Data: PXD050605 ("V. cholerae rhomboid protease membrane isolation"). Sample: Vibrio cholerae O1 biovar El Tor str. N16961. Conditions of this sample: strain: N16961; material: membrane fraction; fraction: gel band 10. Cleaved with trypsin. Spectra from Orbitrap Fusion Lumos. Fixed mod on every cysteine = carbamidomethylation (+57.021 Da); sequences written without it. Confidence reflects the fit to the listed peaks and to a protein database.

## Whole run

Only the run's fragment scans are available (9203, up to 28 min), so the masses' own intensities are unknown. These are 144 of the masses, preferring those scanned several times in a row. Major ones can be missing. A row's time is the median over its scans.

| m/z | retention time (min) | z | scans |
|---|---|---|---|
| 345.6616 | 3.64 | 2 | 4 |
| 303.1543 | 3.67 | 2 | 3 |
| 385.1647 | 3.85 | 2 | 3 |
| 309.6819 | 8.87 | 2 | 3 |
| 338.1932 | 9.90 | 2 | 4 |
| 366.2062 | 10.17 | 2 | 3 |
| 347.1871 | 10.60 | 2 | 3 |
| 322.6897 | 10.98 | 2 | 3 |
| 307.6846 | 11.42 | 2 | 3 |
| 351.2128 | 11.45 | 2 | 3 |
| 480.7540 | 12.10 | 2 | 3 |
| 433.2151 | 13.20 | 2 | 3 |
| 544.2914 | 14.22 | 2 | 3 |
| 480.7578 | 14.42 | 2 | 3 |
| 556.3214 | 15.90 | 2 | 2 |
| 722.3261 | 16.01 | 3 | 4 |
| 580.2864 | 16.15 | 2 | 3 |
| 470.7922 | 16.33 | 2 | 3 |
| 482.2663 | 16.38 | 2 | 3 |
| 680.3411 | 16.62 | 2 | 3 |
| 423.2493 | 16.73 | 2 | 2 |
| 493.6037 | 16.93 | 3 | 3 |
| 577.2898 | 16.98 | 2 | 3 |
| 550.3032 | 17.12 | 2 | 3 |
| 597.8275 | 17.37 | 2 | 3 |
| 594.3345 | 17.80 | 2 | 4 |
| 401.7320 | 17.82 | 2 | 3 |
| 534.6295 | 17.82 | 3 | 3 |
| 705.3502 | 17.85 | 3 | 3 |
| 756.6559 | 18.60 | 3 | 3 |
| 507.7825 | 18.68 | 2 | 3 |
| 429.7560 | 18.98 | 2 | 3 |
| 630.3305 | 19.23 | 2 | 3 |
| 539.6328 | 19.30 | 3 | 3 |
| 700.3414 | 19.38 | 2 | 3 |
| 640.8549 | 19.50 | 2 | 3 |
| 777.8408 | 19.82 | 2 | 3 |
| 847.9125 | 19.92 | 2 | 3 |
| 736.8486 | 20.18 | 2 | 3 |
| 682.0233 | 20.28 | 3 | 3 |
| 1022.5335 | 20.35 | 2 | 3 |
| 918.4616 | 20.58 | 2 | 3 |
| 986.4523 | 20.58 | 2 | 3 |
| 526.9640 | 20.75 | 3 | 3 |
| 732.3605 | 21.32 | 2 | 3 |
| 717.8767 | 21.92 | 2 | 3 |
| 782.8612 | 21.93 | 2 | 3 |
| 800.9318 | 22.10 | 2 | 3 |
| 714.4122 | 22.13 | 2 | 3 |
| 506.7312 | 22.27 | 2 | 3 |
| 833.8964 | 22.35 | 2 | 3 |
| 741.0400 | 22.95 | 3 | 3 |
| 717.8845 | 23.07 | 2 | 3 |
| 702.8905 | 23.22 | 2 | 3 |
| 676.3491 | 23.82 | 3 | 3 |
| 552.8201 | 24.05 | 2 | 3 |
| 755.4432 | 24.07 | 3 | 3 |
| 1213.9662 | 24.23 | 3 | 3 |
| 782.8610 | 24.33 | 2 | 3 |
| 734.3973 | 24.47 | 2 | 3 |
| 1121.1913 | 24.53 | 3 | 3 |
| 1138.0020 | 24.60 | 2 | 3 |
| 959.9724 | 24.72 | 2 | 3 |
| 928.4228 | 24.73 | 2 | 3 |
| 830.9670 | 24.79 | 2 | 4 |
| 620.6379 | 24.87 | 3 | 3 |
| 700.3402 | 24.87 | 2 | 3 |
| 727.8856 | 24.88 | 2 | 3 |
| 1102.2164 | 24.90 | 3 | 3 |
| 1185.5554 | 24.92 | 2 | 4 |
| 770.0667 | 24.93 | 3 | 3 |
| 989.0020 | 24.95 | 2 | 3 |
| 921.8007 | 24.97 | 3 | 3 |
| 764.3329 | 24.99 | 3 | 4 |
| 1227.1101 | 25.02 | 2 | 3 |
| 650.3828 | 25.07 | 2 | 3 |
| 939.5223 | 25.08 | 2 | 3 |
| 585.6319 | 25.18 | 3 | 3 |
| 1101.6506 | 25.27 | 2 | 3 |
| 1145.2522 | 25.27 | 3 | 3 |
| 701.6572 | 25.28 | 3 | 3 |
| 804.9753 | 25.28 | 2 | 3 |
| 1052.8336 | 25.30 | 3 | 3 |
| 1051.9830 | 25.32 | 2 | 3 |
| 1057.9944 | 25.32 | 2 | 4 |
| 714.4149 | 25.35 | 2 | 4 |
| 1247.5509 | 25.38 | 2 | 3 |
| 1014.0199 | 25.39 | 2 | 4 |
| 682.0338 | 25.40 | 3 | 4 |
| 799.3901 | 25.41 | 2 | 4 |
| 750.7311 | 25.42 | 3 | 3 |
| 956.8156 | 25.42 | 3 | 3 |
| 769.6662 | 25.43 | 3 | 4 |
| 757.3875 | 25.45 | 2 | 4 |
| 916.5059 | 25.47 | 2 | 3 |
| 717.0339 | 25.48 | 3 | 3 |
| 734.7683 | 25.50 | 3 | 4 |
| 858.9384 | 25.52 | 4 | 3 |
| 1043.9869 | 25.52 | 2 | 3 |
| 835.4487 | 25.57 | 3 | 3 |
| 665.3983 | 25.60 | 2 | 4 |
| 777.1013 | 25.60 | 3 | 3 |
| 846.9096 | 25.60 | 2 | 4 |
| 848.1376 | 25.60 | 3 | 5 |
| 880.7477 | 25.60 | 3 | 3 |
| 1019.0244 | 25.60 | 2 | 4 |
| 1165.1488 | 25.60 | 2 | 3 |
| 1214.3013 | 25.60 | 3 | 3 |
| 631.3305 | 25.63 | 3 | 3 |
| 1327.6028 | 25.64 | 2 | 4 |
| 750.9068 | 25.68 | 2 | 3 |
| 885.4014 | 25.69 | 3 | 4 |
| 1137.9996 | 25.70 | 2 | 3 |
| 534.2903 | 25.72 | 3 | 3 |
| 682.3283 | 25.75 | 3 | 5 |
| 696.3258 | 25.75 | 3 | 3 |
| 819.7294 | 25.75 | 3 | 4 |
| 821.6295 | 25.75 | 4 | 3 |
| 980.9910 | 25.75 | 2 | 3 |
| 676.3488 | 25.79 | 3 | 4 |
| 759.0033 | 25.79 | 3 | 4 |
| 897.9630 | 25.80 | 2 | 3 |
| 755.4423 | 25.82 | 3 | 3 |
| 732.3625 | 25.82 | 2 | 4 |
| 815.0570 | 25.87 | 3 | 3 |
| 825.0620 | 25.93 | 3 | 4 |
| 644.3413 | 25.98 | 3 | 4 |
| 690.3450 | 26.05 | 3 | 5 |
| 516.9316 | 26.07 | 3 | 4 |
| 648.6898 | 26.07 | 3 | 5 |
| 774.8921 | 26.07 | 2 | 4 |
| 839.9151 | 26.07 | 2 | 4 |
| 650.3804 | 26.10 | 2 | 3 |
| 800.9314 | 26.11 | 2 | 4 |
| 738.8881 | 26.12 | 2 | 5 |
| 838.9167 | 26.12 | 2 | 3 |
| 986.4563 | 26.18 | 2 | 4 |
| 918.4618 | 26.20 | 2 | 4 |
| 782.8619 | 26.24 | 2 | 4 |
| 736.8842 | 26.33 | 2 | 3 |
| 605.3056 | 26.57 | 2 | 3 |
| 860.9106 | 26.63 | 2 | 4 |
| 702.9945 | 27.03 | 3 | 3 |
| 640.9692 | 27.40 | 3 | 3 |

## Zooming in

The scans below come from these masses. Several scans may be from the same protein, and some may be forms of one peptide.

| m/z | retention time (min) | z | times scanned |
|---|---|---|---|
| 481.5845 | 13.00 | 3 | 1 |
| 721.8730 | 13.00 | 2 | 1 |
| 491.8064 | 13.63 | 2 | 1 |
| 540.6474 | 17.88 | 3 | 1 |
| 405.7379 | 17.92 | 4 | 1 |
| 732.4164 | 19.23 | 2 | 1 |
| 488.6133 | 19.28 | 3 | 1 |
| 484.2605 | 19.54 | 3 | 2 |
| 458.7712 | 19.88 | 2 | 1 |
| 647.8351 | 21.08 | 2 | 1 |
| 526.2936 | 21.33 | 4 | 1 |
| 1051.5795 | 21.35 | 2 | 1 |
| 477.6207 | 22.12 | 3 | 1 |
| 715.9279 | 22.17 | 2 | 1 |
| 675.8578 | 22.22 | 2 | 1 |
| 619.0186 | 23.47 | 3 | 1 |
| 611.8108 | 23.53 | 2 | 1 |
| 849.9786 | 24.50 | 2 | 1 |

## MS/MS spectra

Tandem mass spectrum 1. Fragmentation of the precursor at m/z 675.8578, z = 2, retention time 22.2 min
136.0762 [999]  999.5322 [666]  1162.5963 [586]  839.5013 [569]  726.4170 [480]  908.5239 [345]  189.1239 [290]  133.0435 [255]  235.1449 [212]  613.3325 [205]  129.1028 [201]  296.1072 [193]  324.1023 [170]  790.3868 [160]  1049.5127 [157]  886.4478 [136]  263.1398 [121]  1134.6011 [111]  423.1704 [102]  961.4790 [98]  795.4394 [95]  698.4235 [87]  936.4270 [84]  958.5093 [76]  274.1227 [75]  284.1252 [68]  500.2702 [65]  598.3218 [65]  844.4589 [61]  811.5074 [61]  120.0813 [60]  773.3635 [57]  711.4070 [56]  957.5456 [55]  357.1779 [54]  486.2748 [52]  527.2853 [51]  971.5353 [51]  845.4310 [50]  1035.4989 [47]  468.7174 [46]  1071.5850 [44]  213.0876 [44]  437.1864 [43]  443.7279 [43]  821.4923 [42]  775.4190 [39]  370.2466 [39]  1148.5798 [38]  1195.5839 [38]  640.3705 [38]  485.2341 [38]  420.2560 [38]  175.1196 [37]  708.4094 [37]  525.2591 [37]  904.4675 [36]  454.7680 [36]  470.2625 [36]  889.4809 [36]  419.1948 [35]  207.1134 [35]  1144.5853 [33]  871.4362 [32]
What each peak is: 189.1239 y2 +VA; 370.2466 b4; 613.3325 b7 +GGE; 726.4170 b8 +I; 839.5013 b9 +I; 420.2560 b9(2+); 999.5322 b10 +C; 500.2702 b10(2+); 1162.5963 b11 +Y; 708.4094 b8-18; 821.4923 b9-18; 1144.5853 b11-18; 698.4235 a8; 811.5074 a9; 971.5353 a10; 1134.6011 a11; 235.1449 YV-28 internal; 263.1398 YV internal; 274.1227 IC internal; 296.1072 CY-28 internal; 324.1023 CY internal; 357.1779 LGGE internal; 423.1704 CYV internal; 437.1864 ICY internal; 133.0435 imm C(cam); 136.0762 imm Y
ID: KAGLGGEIICYVA
Confidence: confident
Protein: Small ribosomal subunit protein uS8 (rpsH, Q9KNZ8)

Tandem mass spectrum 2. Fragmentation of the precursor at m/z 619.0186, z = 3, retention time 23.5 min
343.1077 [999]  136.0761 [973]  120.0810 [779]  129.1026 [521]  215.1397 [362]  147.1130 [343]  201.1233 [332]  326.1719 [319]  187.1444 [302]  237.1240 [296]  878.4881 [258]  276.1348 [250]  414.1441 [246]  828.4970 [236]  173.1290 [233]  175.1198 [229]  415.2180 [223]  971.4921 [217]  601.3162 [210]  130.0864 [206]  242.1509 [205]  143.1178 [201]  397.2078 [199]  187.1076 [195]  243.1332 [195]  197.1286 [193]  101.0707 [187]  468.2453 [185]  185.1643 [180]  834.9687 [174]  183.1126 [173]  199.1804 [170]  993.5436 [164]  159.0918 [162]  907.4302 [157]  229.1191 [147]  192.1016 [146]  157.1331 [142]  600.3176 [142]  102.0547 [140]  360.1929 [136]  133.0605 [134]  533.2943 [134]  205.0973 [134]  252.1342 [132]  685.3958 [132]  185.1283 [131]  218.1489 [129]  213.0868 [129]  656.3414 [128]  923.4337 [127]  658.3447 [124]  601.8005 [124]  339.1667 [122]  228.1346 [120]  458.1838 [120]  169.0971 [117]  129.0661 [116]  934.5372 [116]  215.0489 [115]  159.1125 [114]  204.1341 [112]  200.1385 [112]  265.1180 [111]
What each peak is: 175.1198 y1 +R; 685.3958 y12(2+); 834.9687 y15(2+) +ADL; 878.4881 y16(2+) +S; 187.1076 b2 +VS; 169.0971 b2-18; 468.2453 b5-18; 159.1125 a2; 101.0707 imm Q
ID: VSADLQTIIDNLAAVRR
Confidence: probable
Protein: tRNA modification GTPase MnmE (mnmE, Q9KVY5)

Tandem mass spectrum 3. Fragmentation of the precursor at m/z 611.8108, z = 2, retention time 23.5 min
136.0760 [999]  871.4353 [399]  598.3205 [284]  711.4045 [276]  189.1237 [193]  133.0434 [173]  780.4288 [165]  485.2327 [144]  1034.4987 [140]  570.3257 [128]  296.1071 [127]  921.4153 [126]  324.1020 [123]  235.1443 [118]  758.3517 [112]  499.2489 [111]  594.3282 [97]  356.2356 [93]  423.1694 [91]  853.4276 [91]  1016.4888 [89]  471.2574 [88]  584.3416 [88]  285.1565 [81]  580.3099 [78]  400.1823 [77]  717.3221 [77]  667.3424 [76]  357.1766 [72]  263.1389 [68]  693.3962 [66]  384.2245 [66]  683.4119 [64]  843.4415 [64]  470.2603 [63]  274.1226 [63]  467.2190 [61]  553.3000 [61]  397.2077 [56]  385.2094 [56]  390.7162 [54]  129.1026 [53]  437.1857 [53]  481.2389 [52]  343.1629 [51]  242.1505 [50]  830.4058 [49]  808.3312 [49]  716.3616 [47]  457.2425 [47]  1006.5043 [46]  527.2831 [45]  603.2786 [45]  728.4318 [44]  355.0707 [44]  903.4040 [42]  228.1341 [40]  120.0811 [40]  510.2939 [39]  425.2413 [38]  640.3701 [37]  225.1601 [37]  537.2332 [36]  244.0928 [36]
Relative to scan 1, the neutral mass is about 128.09 Da lighter. Recurring here: scan 1's y2. Shifted by that mass: that scan's b4 to 242.1505 (b3 here), b7 to 485.2327 (b6 here), b8 to 598.3205 (b7 here), b9 to 711.4045 (b8 here), b10 to 871.4353 (b9 here).
What each peak is: 189.1237 y2 +VA; 242.1505 b3 +AGL; 485.2327 b6 +GGE; 598.3205 b7 +I; 711.4045 b8 +I; 871.4353 b9 +C; 1034.4987 b10 +Y; 580.3099 b7-18; 693.3962 b8-18; 853.4276 b9-18; 1016.4888 b10-18; 457.2425 a6; 570.3257 a7; 683.4119 a8; 843.4415 a9; 1006.5043 a10; 228.1341 GLG internal; 235.1443 YV-28 internal; 244.0928 GGE internal; 263.1389 YV internal; 274.1226 IC internal; 285.1565 GLGG internal; 296.1071 CY-28 internal; 324.1020 CY internal; 357.1766 LGGE internal; 423.1694 CYV internal; 437.1857 ICY internal; 133.0434 imm C(cam); 136.0760 imm Y
ID: AGLGGEIICYVA
Confidence: confident
Protein: Small ribosomal subunit protein uS8 (rpsH, Q9KNZ8)

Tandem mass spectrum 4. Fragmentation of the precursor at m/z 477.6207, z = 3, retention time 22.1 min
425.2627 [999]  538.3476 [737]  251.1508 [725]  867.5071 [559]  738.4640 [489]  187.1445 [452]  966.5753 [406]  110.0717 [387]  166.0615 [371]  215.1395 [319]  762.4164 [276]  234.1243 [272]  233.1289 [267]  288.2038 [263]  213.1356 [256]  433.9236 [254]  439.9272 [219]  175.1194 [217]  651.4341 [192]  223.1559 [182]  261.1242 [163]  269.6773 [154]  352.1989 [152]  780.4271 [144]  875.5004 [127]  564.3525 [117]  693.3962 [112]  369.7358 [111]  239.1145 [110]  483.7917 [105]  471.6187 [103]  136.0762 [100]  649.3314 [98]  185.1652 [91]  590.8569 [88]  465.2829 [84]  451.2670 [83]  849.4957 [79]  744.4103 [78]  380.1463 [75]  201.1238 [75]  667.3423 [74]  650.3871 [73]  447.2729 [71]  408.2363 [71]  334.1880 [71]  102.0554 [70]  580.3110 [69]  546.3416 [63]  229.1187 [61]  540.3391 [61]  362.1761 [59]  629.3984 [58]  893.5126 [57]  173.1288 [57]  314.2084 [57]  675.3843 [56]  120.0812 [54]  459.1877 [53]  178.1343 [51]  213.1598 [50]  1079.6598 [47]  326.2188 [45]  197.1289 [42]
What each peak is: 175.1194 y1 +R; 288.2038 y2 +L; 425.2627 y3 +H; 213.1356 y3(2+); 538.3476 y4 +I; 269.6773 y4(2+); 651.4341 y5 +L; 326.2188 y5(2+); 738.4640 y6 +S; 369.7358 y6(2+); 867.5071 y7 +E; 966.5753 y8 +V; 483.7917 y8(2+); 1079.6598 y9 +L; 540.3391 y9(2+); 590.8569 y10(2+) +T; 439.9272 y11(3+) +H; 251.1508 b2 +IH; 352.1989 b3 +T; 465.2829 b4 +L; 564.3525 b5 +V; 693.3962 b6 +E; 780.4271 b7 +S; 893.5126 b8 +L; 408.2363 y3-17; 849.4957 y7-18; 650.3871 y11-18(2+); 334.1880 b3-18; 447.2729 b4-18; 546.3416 b5-18; 675.3843 b6-18; 762.4164 b7-18; 875.5004 b8-18; 223.1559 a2; 471.6187 parent-18(3+); 173.1288 SL-28 internal; 185.1652 LV-28 internal; 187.1445 TL-28 internal; 197.1289 TL-18 internal; 201.1238 SL internal; 213.1598 LV internal; 215.1395 TL internal; 229.1187 VE internal; 239.1145 HT internal; 314.2084 TLV internal; 451.2670 HTLV internal; 102.0554 imm E; 110.0717 imm H
ID: IHTLVESLIHLR
Confidence: confident
Protein: tRNA modification GTPase MnmE (mnmE, Q9KVY5)

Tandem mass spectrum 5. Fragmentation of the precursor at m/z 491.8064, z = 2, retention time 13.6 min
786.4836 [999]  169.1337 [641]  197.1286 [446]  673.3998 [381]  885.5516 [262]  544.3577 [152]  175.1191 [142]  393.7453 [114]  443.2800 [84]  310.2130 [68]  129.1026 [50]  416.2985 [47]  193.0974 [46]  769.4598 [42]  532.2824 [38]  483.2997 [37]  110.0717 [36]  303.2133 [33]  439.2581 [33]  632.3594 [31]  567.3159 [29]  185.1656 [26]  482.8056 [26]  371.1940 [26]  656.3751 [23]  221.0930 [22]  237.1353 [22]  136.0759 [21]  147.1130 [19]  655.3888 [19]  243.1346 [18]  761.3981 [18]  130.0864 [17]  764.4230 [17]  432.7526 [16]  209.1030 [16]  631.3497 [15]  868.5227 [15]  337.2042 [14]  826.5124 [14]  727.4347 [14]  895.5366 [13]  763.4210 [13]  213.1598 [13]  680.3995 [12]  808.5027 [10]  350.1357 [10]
What each peak is: 175.1191 y1 +R; 303.2133 y2 +K; 416.2985 y3 +I; 544.3577 y4 +Q; 673.3998 y5 +E; 337.2042 y5(2+); 786.4836 y6 +I; 393.7453 y6(2+); 885.5516 y7 +V; 443.2800 y7(2+); 197.1286 b2 +PV; 310.2130 b3 +I; 439.2581 b4 +E; 567.3159 b5 +Q; 680.3995 b6 +I; 655.3888 y5-18; 656.3751 y5-17; 769.4598 y6-17; 868.5227 y7-17; 169.1337 a2; 482.8056 parent-18(2+); 185.1656 VI-28 internal; 213.1598 VI internal; 243.1346 IE internal; 371.1940 IEQ internal
ID: PVIEQIKR
Confidence: confident
Protein: Small ribosomal subunit protein uS8 (rpsH, Q9KNZ8)

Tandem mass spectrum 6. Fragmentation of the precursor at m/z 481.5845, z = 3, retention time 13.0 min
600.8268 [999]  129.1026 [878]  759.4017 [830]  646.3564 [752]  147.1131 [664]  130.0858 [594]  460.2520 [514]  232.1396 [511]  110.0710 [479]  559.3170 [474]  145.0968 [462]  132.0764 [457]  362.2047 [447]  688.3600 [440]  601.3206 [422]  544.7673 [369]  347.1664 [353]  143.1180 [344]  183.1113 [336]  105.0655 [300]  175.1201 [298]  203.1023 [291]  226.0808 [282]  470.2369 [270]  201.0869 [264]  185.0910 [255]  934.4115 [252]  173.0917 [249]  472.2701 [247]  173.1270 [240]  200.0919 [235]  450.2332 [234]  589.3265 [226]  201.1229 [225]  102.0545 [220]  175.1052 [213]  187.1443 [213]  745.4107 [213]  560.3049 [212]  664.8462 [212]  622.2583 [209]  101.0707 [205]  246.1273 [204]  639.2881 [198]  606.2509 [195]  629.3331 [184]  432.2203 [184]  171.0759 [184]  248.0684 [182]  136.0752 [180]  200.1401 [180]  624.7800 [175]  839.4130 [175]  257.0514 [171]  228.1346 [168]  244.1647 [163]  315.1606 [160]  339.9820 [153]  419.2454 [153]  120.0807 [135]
What each peak is: 147.1131 y1 +K; 362.2047 y3 +SQ; 589.3265 y5 +NL; 646.3564 y6 +G; 745.4107 y7 +V; 600.8268 y11(2+); 664.8462 y12(2+) +Q; 129.1026 y1-18; 130.0858 y1-17; 173.0917 y3-17(2+); 629.3331 y6-17; 315.1606 y6-17(2+); 226.0808 b2-17; 101.0707 imm Q
ID: NQSRPDVGNLSQK
Confidence: confident
Protein: ATP-dependent ubiquitin transferase-like protein Cap2 (cap2, Q9KVG6)

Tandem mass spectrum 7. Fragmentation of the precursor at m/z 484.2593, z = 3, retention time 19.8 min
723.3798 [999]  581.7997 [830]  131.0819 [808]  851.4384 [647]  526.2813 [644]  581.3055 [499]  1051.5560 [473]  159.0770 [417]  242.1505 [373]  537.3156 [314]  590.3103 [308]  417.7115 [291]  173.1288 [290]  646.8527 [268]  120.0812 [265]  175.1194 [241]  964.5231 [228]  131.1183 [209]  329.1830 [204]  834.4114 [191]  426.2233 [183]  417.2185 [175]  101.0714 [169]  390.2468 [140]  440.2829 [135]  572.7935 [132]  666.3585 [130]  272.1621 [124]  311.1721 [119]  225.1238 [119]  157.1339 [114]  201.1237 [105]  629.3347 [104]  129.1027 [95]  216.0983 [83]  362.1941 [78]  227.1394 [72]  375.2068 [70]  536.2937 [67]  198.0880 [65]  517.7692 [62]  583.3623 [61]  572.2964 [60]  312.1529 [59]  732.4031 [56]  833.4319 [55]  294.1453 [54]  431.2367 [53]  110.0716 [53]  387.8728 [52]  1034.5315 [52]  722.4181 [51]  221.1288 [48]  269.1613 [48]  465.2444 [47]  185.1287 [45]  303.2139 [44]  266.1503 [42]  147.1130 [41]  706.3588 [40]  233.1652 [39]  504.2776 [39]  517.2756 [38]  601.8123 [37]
What each peak is: 175.1194 y1 +R; 303.2139 y2 +K; 390.2468 y3 +S; 537.3156 y4 +F; 269.1613 y4(2+); 666.3585 y5 +E; 723.3798 y6 +G; 362.1941 y6(2+); 851.4384 y7 +Q; 426.2233 y7(2+); 964.5231 y8 +L; 1051.5560 y9 +S; 526.2813 y9(2+); 590.3103 y10(2+) +Q; 646.8527 y11(2+) +L; 159.0770 b2 +SA; 272.1621 b3 +L; 706.3588 y6-17; 833.4319 y7-18; 834.4114 y7-17; 417.2185 y7-18(2+); 417.7115 y7-17(2+); 1034.5315 y9-17; 517.2756 y9-18(2+); 517.7692 y9-17(2+); 581.3055 y10-18(2+); 581.7997 y10-17(2+); 131.0819 a2; 157.1339 AL-28 internal; 173.1288 SL-28 internal; 185.1287 AL internal; 198.0880 QS-18 internal; 201.1237 SL internal; 216.0983 QS internal; 242.1505 LQ internal; 311.1721 LQS-18 internal; 329.1830 LQS internal; 101.0714 imm Q; 120.0812 imm F
ID: SALQSLQGEFSKR
Confidence: confident
Protein: tRNA modification GTPase MnmE (mnmE, Q9KVY5)

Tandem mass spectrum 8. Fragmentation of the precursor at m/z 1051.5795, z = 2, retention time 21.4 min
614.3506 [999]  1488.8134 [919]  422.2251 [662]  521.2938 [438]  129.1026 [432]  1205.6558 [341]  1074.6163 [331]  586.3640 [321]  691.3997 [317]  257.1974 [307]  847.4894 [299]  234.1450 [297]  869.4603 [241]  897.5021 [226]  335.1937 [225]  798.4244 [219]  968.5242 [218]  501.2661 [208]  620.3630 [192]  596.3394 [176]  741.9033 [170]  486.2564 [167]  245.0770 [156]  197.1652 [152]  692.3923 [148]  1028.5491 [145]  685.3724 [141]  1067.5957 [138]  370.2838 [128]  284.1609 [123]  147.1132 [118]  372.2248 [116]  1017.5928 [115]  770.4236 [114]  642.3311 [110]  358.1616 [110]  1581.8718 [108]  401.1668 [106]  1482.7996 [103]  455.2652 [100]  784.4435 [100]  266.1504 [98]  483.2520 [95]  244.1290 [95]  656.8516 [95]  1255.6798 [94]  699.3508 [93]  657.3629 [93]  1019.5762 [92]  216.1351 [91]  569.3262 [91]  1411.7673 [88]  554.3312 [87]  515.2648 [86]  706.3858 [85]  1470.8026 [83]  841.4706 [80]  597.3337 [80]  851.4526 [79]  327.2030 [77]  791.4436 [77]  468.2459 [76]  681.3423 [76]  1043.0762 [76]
What each peak is: 147.1132 y1 +K; 234.1450 y2 +S; 335.1937 y3 +T; 422.2251 y4 +S; 521.2938 y5 +V; 620.3630 y6 +V; 691.3997 y7 +A; 847.4894 y9 +GV; 1017.5928 y11 +GL; 1074.6163 y12 +G; 1205.6558 y13 +M; 1488.8134 y16 +PSV; 257.1974 b2 +KK; 372.2248 b3 +D; 501.2661 b4 +E; 614.3506 b5 +L; 897.5021 b8 +PSV; 1028.5491 b9 +M; 1255.6798 b12 +GGL; 656.8516 b13(2+) +G; 1411.7673 b14 +V; 706.3858 b14(2+); 1482.7996 b15 +A; 741.9033 b15(2+); 1581.8718 b16 +V; 791.4436 b16(2+); 129.1026 y1-18; 216.1351 y2-18; 1470.8026 y16-18; 483.2520 b4-18; 596.3394 b5-18; 1043.0762 parent-17(2+); 244.1290 KD internal; 245.0770 DE internal; 266.1504 PSV-18 internal; 284.1609 PSV internal; 327.2030 GLGV internal; 358.1616 DEL internal; 486.2564 KDEL internal
ID: KKDELPSVMGGLGVAVVSTSK
Confidence: confident
Protein: Small ribosomal subunit protein uS8 (rpsH, Q9KNZ8)

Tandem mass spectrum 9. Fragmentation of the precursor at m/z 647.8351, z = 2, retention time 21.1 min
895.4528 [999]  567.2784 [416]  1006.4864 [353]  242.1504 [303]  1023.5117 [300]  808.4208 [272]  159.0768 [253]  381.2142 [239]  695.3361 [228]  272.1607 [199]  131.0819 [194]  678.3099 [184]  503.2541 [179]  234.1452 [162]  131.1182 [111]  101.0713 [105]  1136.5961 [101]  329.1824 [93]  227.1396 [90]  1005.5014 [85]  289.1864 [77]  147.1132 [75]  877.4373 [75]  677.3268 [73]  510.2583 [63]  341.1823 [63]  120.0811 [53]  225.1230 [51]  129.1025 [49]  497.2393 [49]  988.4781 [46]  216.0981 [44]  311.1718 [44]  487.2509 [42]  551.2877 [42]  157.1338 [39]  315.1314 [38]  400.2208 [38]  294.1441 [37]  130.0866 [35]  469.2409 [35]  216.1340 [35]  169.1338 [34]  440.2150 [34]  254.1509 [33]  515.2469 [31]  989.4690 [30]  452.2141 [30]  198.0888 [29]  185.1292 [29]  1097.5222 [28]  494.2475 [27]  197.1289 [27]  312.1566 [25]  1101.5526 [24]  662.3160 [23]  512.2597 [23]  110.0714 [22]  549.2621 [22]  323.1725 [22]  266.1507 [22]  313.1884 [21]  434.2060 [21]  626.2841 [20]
Against scan 7, this peptide measures about 156.10 Da lighter. Recurring here: that scan's b2 and b3. Shifted by that mass: scan 7's y2 to 147.1132 (y1 here), y3 to 234.1452 (y2 here), y4 to 381.2142 (y3 here), y5 to 510.2583 (y4 here), y6 to 567.2784 (y5 here).
What each peak is: 147.1132 y1 +K; 234.1452 y2 +S; 381.2142 y3 +F; 510.2583 y4 +E; 567.2784 y5 +G; 695.3361 y6 +Q; 808.4208 y7 +L; 895.4528 y8 +S; 1023.5117 y9 +Q; 512.2597 y9(2+); 1136.5961 y10 +L; 159.0768 b2 +SA; 272.1607 b3 +L; 400.2208 b4 +Q; 487.2509 b5 +S; 129.1025 y1-18; 130.0866 y1-17; 216.1340 y2-18; 549.2621 y5-18; 677.3268 y6-18; 678.3099 y6-17; 877.4373 y8-18; 1005.5014 y9-18; 1006.4864 y9-17; 503.2541 y9-18(2+); 254.1509 b3-18; 469.2409 b5-18; 131.0819 a2; 157.1338 AL-28 internal; 185.1292 AL internal; 198.0888 QS-18 internal; 216.0981 QS internal; 242.1504 LQ internal; 311.1718 LQS-18 internal; 313.1884 ALQ internal; 315.1314 QGE internal; 329.1824 LQS internal; 101.0713 imm Q; 120.0811 imm F
ID: SALQSLQGEFSK
Confidence: confident
Protein: tRNA modification GTPase MnmE (mnmE, Q9KVY5)

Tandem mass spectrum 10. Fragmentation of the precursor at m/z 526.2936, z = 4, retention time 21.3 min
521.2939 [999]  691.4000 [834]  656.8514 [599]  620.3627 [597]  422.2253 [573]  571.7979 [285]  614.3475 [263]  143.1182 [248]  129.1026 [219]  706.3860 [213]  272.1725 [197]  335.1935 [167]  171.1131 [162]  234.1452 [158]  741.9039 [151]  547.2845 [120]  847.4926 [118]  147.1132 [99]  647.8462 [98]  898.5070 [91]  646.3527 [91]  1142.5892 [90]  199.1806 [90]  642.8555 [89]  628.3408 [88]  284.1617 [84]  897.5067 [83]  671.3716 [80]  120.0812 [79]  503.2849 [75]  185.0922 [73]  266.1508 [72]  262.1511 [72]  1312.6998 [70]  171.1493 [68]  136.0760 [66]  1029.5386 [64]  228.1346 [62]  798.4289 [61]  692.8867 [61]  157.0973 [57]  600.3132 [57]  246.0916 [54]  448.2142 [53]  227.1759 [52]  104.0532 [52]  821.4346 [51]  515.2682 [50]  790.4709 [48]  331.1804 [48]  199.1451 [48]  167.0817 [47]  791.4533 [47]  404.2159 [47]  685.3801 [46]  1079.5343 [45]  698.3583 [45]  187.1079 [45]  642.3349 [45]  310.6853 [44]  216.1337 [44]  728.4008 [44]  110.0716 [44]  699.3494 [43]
Same neutral mass as scan 8, in a different charge state and at about the same time. The peaks in common include scan 8's y1, y2, y3, y4, y5, y6, y7 and y9.
What each peak is: 147.1132 y1 +K; 234.1452 y2 +S; 335.1935 y3 +T; 422.2253 y4 +S; 521.2939 y5 +V; 620.3627 y6 +V; 310.6853 y6(2+); 691.4000 y7 +A; 790.4709 y8 +V; 847.4926 y9 +G; 129.1026 b2(2+) +KK; 614.3475 b5 +DEL; 897.5067 b8 +PSV; 1142.5892 b11 +MGG; 571.7979 b11(2+); 628.3408 b12(2+) +L; 1312.6998 b13 +G; 656.8514 b13(2+); 706.3860 b14(2+) +V; 741.9039 b15(2+) +A; 216.1337 y2-18; 404.2159 y4-18; 503.2849 y5-18; 647.8462 b13-18(2+); 143.1182 GL-28 internal; 157.0973 GV internal; 167.0817 PS-18 internal; 171.1131 GL internal; 171.1493 VV-28 internal; 185.0922 PS internal; 187.1079 SV internal; 199.1451 VV internal; 228.1346 GGL internal; 246.0916 MGG internal; 266.1508 PSV-18 internal; 284.1617 PSV internal; 104.0532 imm M; 898.5070 b8 M+1
ID: KKDELPSVMGGLGVAVVSTSK
Confidence: confident
Protein: Small ribosomal subunit protein uS8 (rpsH, Q9KNZ8)

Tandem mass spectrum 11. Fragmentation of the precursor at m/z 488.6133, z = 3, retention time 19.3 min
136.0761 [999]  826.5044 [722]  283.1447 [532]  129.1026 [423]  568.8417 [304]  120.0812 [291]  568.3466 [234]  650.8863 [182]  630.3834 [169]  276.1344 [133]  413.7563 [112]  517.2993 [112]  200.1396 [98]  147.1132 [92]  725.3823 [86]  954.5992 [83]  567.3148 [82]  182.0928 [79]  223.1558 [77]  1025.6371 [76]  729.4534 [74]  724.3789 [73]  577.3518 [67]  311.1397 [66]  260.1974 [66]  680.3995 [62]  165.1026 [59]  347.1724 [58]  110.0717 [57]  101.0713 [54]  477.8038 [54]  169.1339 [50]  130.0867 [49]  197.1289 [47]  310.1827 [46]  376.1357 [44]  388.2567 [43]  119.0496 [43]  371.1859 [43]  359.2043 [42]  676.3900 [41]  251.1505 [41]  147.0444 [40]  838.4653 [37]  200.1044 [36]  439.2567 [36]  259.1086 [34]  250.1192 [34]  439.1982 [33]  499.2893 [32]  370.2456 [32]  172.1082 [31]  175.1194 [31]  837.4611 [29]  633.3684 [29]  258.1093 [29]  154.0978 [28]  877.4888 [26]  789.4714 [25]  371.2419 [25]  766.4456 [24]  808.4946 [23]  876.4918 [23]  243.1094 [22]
What each peak is: 147.1132 y1 +K; 260.1974 y2 +I; 388.2567 y3 +Q; 517.2993 y4 +E; 630.3834 y5 +I; 729.4534 y6 +V; 826.5044 y7 +P; 413.7563 y7(2+); 954.5992 y8 +K; 477.8038 y8(2+); 1025.6371 y9 +A; 577.3518 y10(2+) +Q; 650.8863 y11(2+) +F; 311.1397 b2 +YF; 439.1982 b3 +Q; 129.1026 y1-18; 130.0867 y1-17; 370.2456 y3-18; 499.2893 y4-18; 808.4946 y7-18; 568.3466 y10-18(2+); 568.8417 y10-17(2+); 283.1447 a2; 169.1339 PV-28 internal; 172.1082 QA-28 internal; 197.1289 PV internal; 200.1044 QA internal; 200.1396 AK internal; 258.1093 EQ internal; 276.1344 FQ internal; 347.1724 FQA internal; 439.2567 PVIE internal; 567.3148 PVIEQ internal; 680.3995 PVIEQI internal; 101.0713 imm Q; 120.0812 imm F; 136.0761 imm Y
ID: YFQAKPVIEQIK
Confidence: confident
Protein: Small ribosomal subunit protein uS8 (rpsH, Q9KNZ8)

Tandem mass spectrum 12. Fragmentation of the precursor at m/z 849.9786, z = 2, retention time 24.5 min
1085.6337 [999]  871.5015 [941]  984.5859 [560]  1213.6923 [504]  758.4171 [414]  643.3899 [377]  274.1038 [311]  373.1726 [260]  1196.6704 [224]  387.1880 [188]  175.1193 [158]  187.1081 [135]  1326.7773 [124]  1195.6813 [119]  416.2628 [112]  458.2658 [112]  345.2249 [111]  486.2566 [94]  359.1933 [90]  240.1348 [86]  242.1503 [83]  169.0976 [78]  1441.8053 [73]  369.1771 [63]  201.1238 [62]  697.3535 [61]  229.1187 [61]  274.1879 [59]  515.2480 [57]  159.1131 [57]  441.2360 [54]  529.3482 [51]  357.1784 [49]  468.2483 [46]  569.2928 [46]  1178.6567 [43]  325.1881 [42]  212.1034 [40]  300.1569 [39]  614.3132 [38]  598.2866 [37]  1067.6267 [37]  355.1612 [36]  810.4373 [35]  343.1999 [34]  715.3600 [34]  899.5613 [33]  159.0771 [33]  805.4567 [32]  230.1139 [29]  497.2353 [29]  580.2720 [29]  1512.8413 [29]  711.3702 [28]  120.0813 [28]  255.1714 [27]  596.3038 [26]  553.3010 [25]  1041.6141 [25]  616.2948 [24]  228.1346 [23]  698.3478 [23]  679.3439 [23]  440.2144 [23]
What each peak is: 175.1193 y1 +R; 274.1879 y2 +V; 345.2249 y3 +A; 416.2628 y4 +A; 529.3482 y5 +L; 643.3899 y6 +N; 758.4171 y7 +D; 871.5015 y8 +I; 984.5859 y9 +I; 1085.6337 y10 +T; 1213.6923 y11 +Q; 1326.7773 y12 +L; 1441.8053 y13 +D; 1512.8413 y14 +A; 187.1081 b2 +VS; 373.1726 b4 +AD; 486.2566 b5 +L; 614.3132 b6 +Q; 715.3600 b7 +T; 1067.6267 y10-18; 1195.6813 y11-18; 1196.6704 y11-17; 169.0976 b2-18; 240.1348 b3-18; 355.1612 b4-18; 468.2483 b5-18; 596.3038 b6-18; 697.3535 b7-18; 810.4373 b8-18; 159.1131 a2; 159.0771 SA internal; 201.1238 DL-28 internal; 212.1034 QT-18 internal; 228.1346 NL internal; 229.1187 DL internal; 230.1139 QT internal; 242.1503 LQ internal; 274.1038 SAD internal; 300.1569 ADL internal; 325.1881 LQT-18 internal; 343.1999 LQT internal; 357.1784 DLQ internal; 387.1880 SADL internal
ID: VSADLQTIIDNLAAVR
Confidence: probable
Protein: tRNA modification GTPase MnmE (mnmE, Q9KVY5)

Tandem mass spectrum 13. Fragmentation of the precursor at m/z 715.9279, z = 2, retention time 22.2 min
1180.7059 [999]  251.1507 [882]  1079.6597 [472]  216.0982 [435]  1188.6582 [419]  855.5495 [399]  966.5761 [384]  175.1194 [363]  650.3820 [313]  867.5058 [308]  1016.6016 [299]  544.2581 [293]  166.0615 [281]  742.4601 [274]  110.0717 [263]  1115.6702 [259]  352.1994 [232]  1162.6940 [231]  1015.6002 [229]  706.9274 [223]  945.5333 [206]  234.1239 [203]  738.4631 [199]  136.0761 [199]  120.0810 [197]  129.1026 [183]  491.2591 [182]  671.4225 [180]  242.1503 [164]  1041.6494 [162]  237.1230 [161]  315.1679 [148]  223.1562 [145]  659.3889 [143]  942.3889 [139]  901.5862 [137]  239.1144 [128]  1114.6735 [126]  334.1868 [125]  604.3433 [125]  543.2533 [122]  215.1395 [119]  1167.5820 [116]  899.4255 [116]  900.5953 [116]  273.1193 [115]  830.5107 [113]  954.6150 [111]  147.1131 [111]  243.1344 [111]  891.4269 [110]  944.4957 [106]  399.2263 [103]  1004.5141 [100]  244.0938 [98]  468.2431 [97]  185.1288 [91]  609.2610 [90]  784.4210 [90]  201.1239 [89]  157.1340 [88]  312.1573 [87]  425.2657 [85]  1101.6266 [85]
The same neutral mass as scan 4, in a different charge state and at about the same time. Recurring here: scan 4's b2, b3, y1, y3, y6, y7, y8 and y9.
What each peak is: 175.1194 y1 +R; 425.2657 y3 +HL; 738.4631 y6 +SLI; 867.5058 y7 +E; 966.5761 y8 +V; 1079.6597 y9 +L; 1180.7059 y10 +T; 659.3889 y11(2+) +H; 251.1507 b2 +IH; 352.1994 b3 +T; 1162.6940 y10-18; 650.3820 y11-18(2+); 334.1868 b3-18; 223.1562 a2; 706.9274 parent-18(2+); 201.1239 SL internal; 215.1395 TL internal; 239.1144 HT internal; 110.0717 imm H
ID: IHTLVESLIHLR
Confidence: confident
Protein: tRNA modification GTPase MnmE (mnmE, Q9KVY5)
Further peaks fit a co-eluting peptide: LQSGVDILIGTTGR, 2+, precursor 715.40. Ions: 242.1503 b2; 491.2591 y5; 604.3433 y6; 830.5107 y8; 945.5333 y9; 1101.6266 y11; 1188.6582 y12

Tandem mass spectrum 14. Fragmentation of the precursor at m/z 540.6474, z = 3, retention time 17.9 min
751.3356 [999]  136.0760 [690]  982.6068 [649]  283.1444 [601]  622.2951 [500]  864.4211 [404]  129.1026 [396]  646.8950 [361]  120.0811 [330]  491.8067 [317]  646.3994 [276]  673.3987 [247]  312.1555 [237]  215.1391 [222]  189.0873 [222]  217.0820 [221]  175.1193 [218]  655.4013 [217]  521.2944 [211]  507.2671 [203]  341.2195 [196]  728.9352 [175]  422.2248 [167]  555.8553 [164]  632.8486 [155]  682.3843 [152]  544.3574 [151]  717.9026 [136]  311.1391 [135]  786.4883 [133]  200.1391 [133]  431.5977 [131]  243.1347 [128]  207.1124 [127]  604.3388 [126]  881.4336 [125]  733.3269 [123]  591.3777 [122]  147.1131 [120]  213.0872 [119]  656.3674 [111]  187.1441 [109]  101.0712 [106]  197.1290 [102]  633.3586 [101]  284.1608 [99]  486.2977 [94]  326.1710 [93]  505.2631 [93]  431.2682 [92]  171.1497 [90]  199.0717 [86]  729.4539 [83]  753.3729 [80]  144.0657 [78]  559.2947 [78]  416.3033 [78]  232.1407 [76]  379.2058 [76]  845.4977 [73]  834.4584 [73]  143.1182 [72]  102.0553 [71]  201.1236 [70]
Compared with scan 11, this peptide measures about 156.10 Da heavier. The peaks in common include scan 11's b2. Moved by the same mass: scan 11's y2 to 416.3033 (y3 here), y3 to 544.3574 (y4 here), y4 to 673.3987 (y5 here), y5 to 786.4883 (y6 here), y7 to 982.6068 (y8 here).
What each peak is: 175.1193 y1 +R; 416.3033 y3 +IK; 544.3574 y4 +Q; 673.3987 y5 +E; 786.4883 y6 +I; 982.6068 y8 +PV; 491.8067 y8(2+); 555.8553 y9(2+) +K; 591.3777 y10(2+) +A; 655.4013 y11(2+) +Q; 728.9352 y12(2+) +F; 311.1391 b2 +YF; 834.4584 b7; 200.1391 y3-17(2+); 656.3674 y5-17; 646.3994 y11-18(2+); 646.8950 y11-17(2+); 283.1444 a2; 197.1290 PV internal; 215.1391 IE-28 internal; 243.1347 IE internal; 101.0712 imm Q; 102.0553 imm E; 120.0811 imm F; 136.0760 imm Y
ID: YFQAKPVIEQIKR
Confidence: confident
Protein: Small ribosomal subunit protein uS8 (rpsH, Q9KNZ8)

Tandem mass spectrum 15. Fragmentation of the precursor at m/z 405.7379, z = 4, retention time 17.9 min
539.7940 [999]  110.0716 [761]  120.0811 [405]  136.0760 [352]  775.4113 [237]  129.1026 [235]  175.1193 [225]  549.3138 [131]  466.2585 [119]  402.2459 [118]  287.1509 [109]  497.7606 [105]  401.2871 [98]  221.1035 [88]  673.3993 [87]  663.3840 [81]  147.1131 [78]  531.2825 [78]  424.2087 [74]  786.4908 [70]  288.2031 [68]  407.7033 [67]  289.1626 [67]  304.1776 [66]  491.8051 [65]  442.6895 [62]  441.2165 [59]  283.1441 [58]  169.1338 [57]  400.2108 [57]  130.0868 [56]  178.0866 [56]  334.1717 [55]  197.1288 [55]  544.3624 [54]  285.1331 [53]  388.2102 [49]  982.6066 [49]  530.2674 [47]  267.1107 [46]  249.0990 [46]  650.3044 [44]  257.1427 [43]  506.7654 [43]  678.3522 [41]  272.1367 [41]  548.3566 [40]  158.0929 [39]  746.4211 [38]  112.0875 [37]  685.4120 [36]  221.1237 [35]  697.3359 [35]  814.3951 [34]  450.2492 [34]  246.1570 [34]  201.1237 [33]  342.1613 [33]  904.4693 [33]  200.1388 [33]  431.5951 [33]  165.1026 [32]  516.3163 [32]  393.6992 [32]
The same neutral mass as scan 14, in a different charge state and at about the same time. Shared peaks include scan 14's y1, y4, y5, y6, y8 and y8(2+).
What each peak is: 175.1193 y1 +R; 544.3624 y4 +QIK; 673.3993 y5 +E; 786.4908 y6 +I; 982.6066 y8 +PV; 491.8051 y8(2+); 158.0929 y1-17; 200.1388 y3-17(2+); 283.1441 a2; 112.0875 imm R-17; 120.0811 imm F; 136.0760 imm Y
ID: YFQAKPVIEQIKR
Confidence: probable
Protein: Small ribosomal subunit protein uS8 (rpsH, Q9KNZ8)

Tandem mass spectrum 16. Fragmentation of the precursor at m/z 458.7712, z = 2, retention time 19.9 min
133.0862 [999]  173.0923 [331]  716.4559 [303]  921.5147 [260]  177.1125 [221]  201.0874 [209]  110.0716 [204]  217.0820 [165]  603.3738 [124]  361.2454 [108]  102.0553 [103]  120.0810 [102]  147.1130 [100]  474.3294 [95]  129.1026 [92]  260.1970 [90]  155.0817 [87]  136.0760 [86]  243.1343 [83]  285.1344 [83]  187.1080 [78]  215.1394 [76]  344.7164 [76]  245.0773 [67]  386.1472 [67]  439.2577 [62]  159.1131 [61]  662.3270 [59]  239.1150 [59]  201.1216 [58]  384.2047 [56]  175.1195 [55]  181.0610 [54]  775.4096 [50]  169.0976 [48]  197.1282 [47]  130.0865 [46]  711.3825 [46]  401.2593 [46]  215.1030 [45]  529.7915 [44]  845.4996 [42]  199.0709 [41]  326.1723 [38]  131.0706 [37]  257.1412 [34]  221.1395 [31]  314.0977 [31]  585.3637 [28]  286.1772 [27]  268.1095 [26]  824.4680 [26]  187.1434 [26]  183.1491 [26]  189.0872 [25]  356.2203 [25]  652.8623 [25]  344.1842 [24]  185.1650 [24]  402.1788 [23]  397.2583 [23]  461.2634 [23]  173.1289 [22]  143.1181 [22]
What each peak is: 147.1130 y1 +K; 260.1970 y2 +L; 361.2454 y3 +T; 474.3294 y4 +I; 603.3738 y5 +E; 716.4559 y6 +L; 845.4996 y7 +E; 201.0874 b2 +AE; 129.1026 y1-18; 130.0865 y1-17; 585.3637 y5-18; 173.0923 a2; 286.1772 a3; 326.1723 EIT-18 internal; 344.1842 EIT internal; 356.2203 LEI internal; 102.0553 imm E
ID: AELEITLK
Confidence: confident
Protein: Small ribosomal subunit protein uS8 (rpsH, Q9KNZ8)
Further peaks fit a co-eluting peptide: VDESVVFHPLGQEHIK, 4+, precursor 459.24. Ions: 215.1030 b2; 397.2583 y3; 711.3825 y6; 824.4680 y7; 921.5147 y8

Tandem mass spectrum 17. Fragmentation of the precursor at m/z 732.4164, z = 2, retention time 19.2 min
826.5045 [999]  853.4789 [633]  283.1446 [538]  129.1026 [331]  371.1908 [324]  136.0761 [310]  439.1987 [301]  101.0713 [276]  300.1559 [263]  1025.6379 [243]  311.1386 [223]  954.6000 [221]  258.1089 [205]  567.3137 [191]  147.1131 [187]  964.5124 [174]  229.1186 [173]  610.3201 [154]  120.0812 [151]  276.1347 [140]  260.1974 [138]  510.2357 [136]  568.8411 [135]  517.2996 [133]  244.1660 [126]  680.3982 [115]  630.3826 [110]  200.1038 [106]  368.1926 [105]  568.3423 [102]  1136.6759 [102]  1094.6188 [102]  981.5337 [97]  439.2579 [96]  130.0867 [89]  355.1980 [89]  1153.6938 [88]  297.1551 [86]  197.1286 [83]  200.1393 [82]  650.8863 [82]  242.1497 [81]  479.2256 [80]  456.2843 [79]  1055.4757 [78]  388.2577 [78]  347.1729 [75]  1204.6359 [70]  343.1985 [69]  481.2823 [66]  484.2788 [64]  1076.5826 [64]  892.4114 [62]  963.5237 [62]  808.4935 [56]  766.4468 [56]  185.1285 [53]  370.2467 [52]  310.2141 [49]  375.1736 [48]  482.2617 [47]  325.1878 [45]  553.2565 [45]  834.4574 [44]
The same neutral mass as scan 11, in a different charge state and at about the same time. The peaks in common include that scan's y2, y3, y4, y5, y7, y8, y9 and y11(2+).
What each peak is: 147.1131 y1 +K; 260.1974 y2 +I; 388.2577 y3 +Q; 517.2996 y4 +E; 630.3826 y5 +I; 826.5045 y7 +PV; 954.6000 y8 +K; 1025.6379 y9 +A; 1153.6938 y10 +Q; 650.8863 y11(2+) +F; 311.1386 b2 +YF; 439.1987 b3 +Q; 510.2357 b4 +A; 368.1926 b6(2+) +KP; 834.4574 b7 +V; 1076.5826 b9 +IE; 1204.6359 b10 +Q; 129.1026 y1-18; 130.0867 y1-17; 370.2467 y3-18; 808.4935 y7-18; 1136.6759 y10-17; 568.3423 y10-18(2+); 568.8411 y10-17(2+); 283.1446 a2; 197.1286 PV internal; 200.1038 QA internal; 200.1393 AK internal; 242.1497 QI internal; 258.1089 EQ internal; 276.1347 FQ internal; 310.2141 PVI internal; 347.1729 FQA internal; 371.1908 IEQ internal; 439.2579 PVIE internal; 484.2788 IEQI internal; 567.3137 PVIEQ internal; 680.3982 PVIEQI internal; 101.0713 imm Q; 120.0812 imm F; 136.0761 imm Y
ID: YFQAKPVIEQIK
Confidence: confident
Protein: Small ribosomal subunit protein uS8 (rpsH, Q9KNZ8)

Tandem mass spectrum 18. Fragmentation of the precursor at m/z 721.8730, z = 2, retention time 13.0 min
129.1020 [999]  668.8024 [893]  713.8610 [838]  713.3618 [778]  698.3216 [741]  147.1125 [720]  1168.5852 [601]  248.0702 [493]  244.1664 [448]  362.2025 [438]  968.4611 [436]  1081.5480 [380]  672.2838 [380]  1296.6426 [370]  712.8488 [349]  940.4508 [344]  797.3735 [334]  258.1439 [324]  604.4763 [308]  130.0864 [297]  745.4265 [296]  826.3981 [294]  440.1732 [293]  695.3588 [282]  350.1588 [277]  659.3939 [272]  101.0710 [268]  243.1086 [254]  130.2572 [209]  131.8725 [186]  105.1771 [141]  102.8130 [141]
Same neutral mass as scan 6, at another charge and at about the same time. Recurring here: that scan's y1, y3 and y7.
What each peak is: 147.1125 y1 +K; 362.2025 y3 +SQ; 745.4265 y7; 243.1086 b2 +NQ; 698.3216 b6; 968.4611 b9 +VGN; 1081.5480 b10 +L; 1168.5852 b11 +S; 1296.6426 b12 +Q; 129.1020 y1-18; 130.0864 y1-17; 258.1439 y2-17; 713.3618 parent-17(2+); 101.0710 imm Q; 713.8610 parent-17(2+) M+1
ID: NQSRPDVGNLSQK
Confidence: confident
Protein: ATP-dependent ubiquitin transferase-like protein Cap2 (cap2, Q9KVG6)

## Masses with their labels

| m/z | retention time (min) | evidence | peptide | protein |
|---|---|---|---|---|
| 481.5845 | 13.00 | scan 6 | NQSRPDVGNLSQK | cap2 |
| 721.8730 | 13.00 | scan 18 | NQSRPDVGNLSQK | cap2 |
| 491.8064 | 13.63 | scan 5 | PVIEQIKR | rpsH |
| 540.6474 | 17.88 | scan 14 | YFQAKPVIEQIKR | rpsH |
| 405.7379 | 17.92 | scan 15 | YFQAKPVIEQIKR | rpsH |
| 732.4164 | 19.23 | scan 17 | YFQAKPVIEQIK | rpsH |
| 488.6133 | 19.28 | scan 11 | YFQAKPVIEQIK | rpsH |
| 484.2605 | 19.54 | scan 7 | SALQSLQGEFSKR | mnmE |
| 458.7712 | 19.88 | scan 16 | AELEITLK | rpsH |
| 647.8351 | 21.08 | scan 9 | SALQSLQGEFSK | mnmE |
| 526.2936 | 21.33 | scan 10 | KKDELPSVMGGLGVAVVSTSK | rpsH |
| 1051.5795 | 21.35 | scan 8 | KKDELPSVMGGLGVAVVSTSK | rpsH |
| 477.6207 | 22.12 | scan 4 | IHTLVESLIHLR | mnmE |
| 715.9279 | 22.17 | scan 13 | IHTLVESLIHLR | mnmE |
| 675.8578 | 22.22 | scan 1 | KAGLGGEIICYVA | rpsH |
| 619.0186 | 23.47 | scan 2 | VSADLQTIIDNLAAVRR | mnmE |
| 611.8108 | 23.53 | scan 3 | AGLGGEIICYVA | rpsH |
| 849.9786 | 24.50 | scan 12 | VSADLQTIIDNLAAVR | mnmE |

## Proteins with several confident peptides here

- Scans 1, 3, 5, 8, 10, 11, 14, 15, 16 and 17: 7 peptides of Small ribosomal subunit protein uS8 (rpsH, Q9KNZ8). These scans cover residues 57-77, 88-108 and 118-130 of its 130 residues.
- Scans 2, 4, 7, 9, 12 and 13: 5 peptides of tRNA modification GTPase MnmE (mnmE, Q9KVY5). These scans cover residues 142-166 and 188-204 of its 453 residues.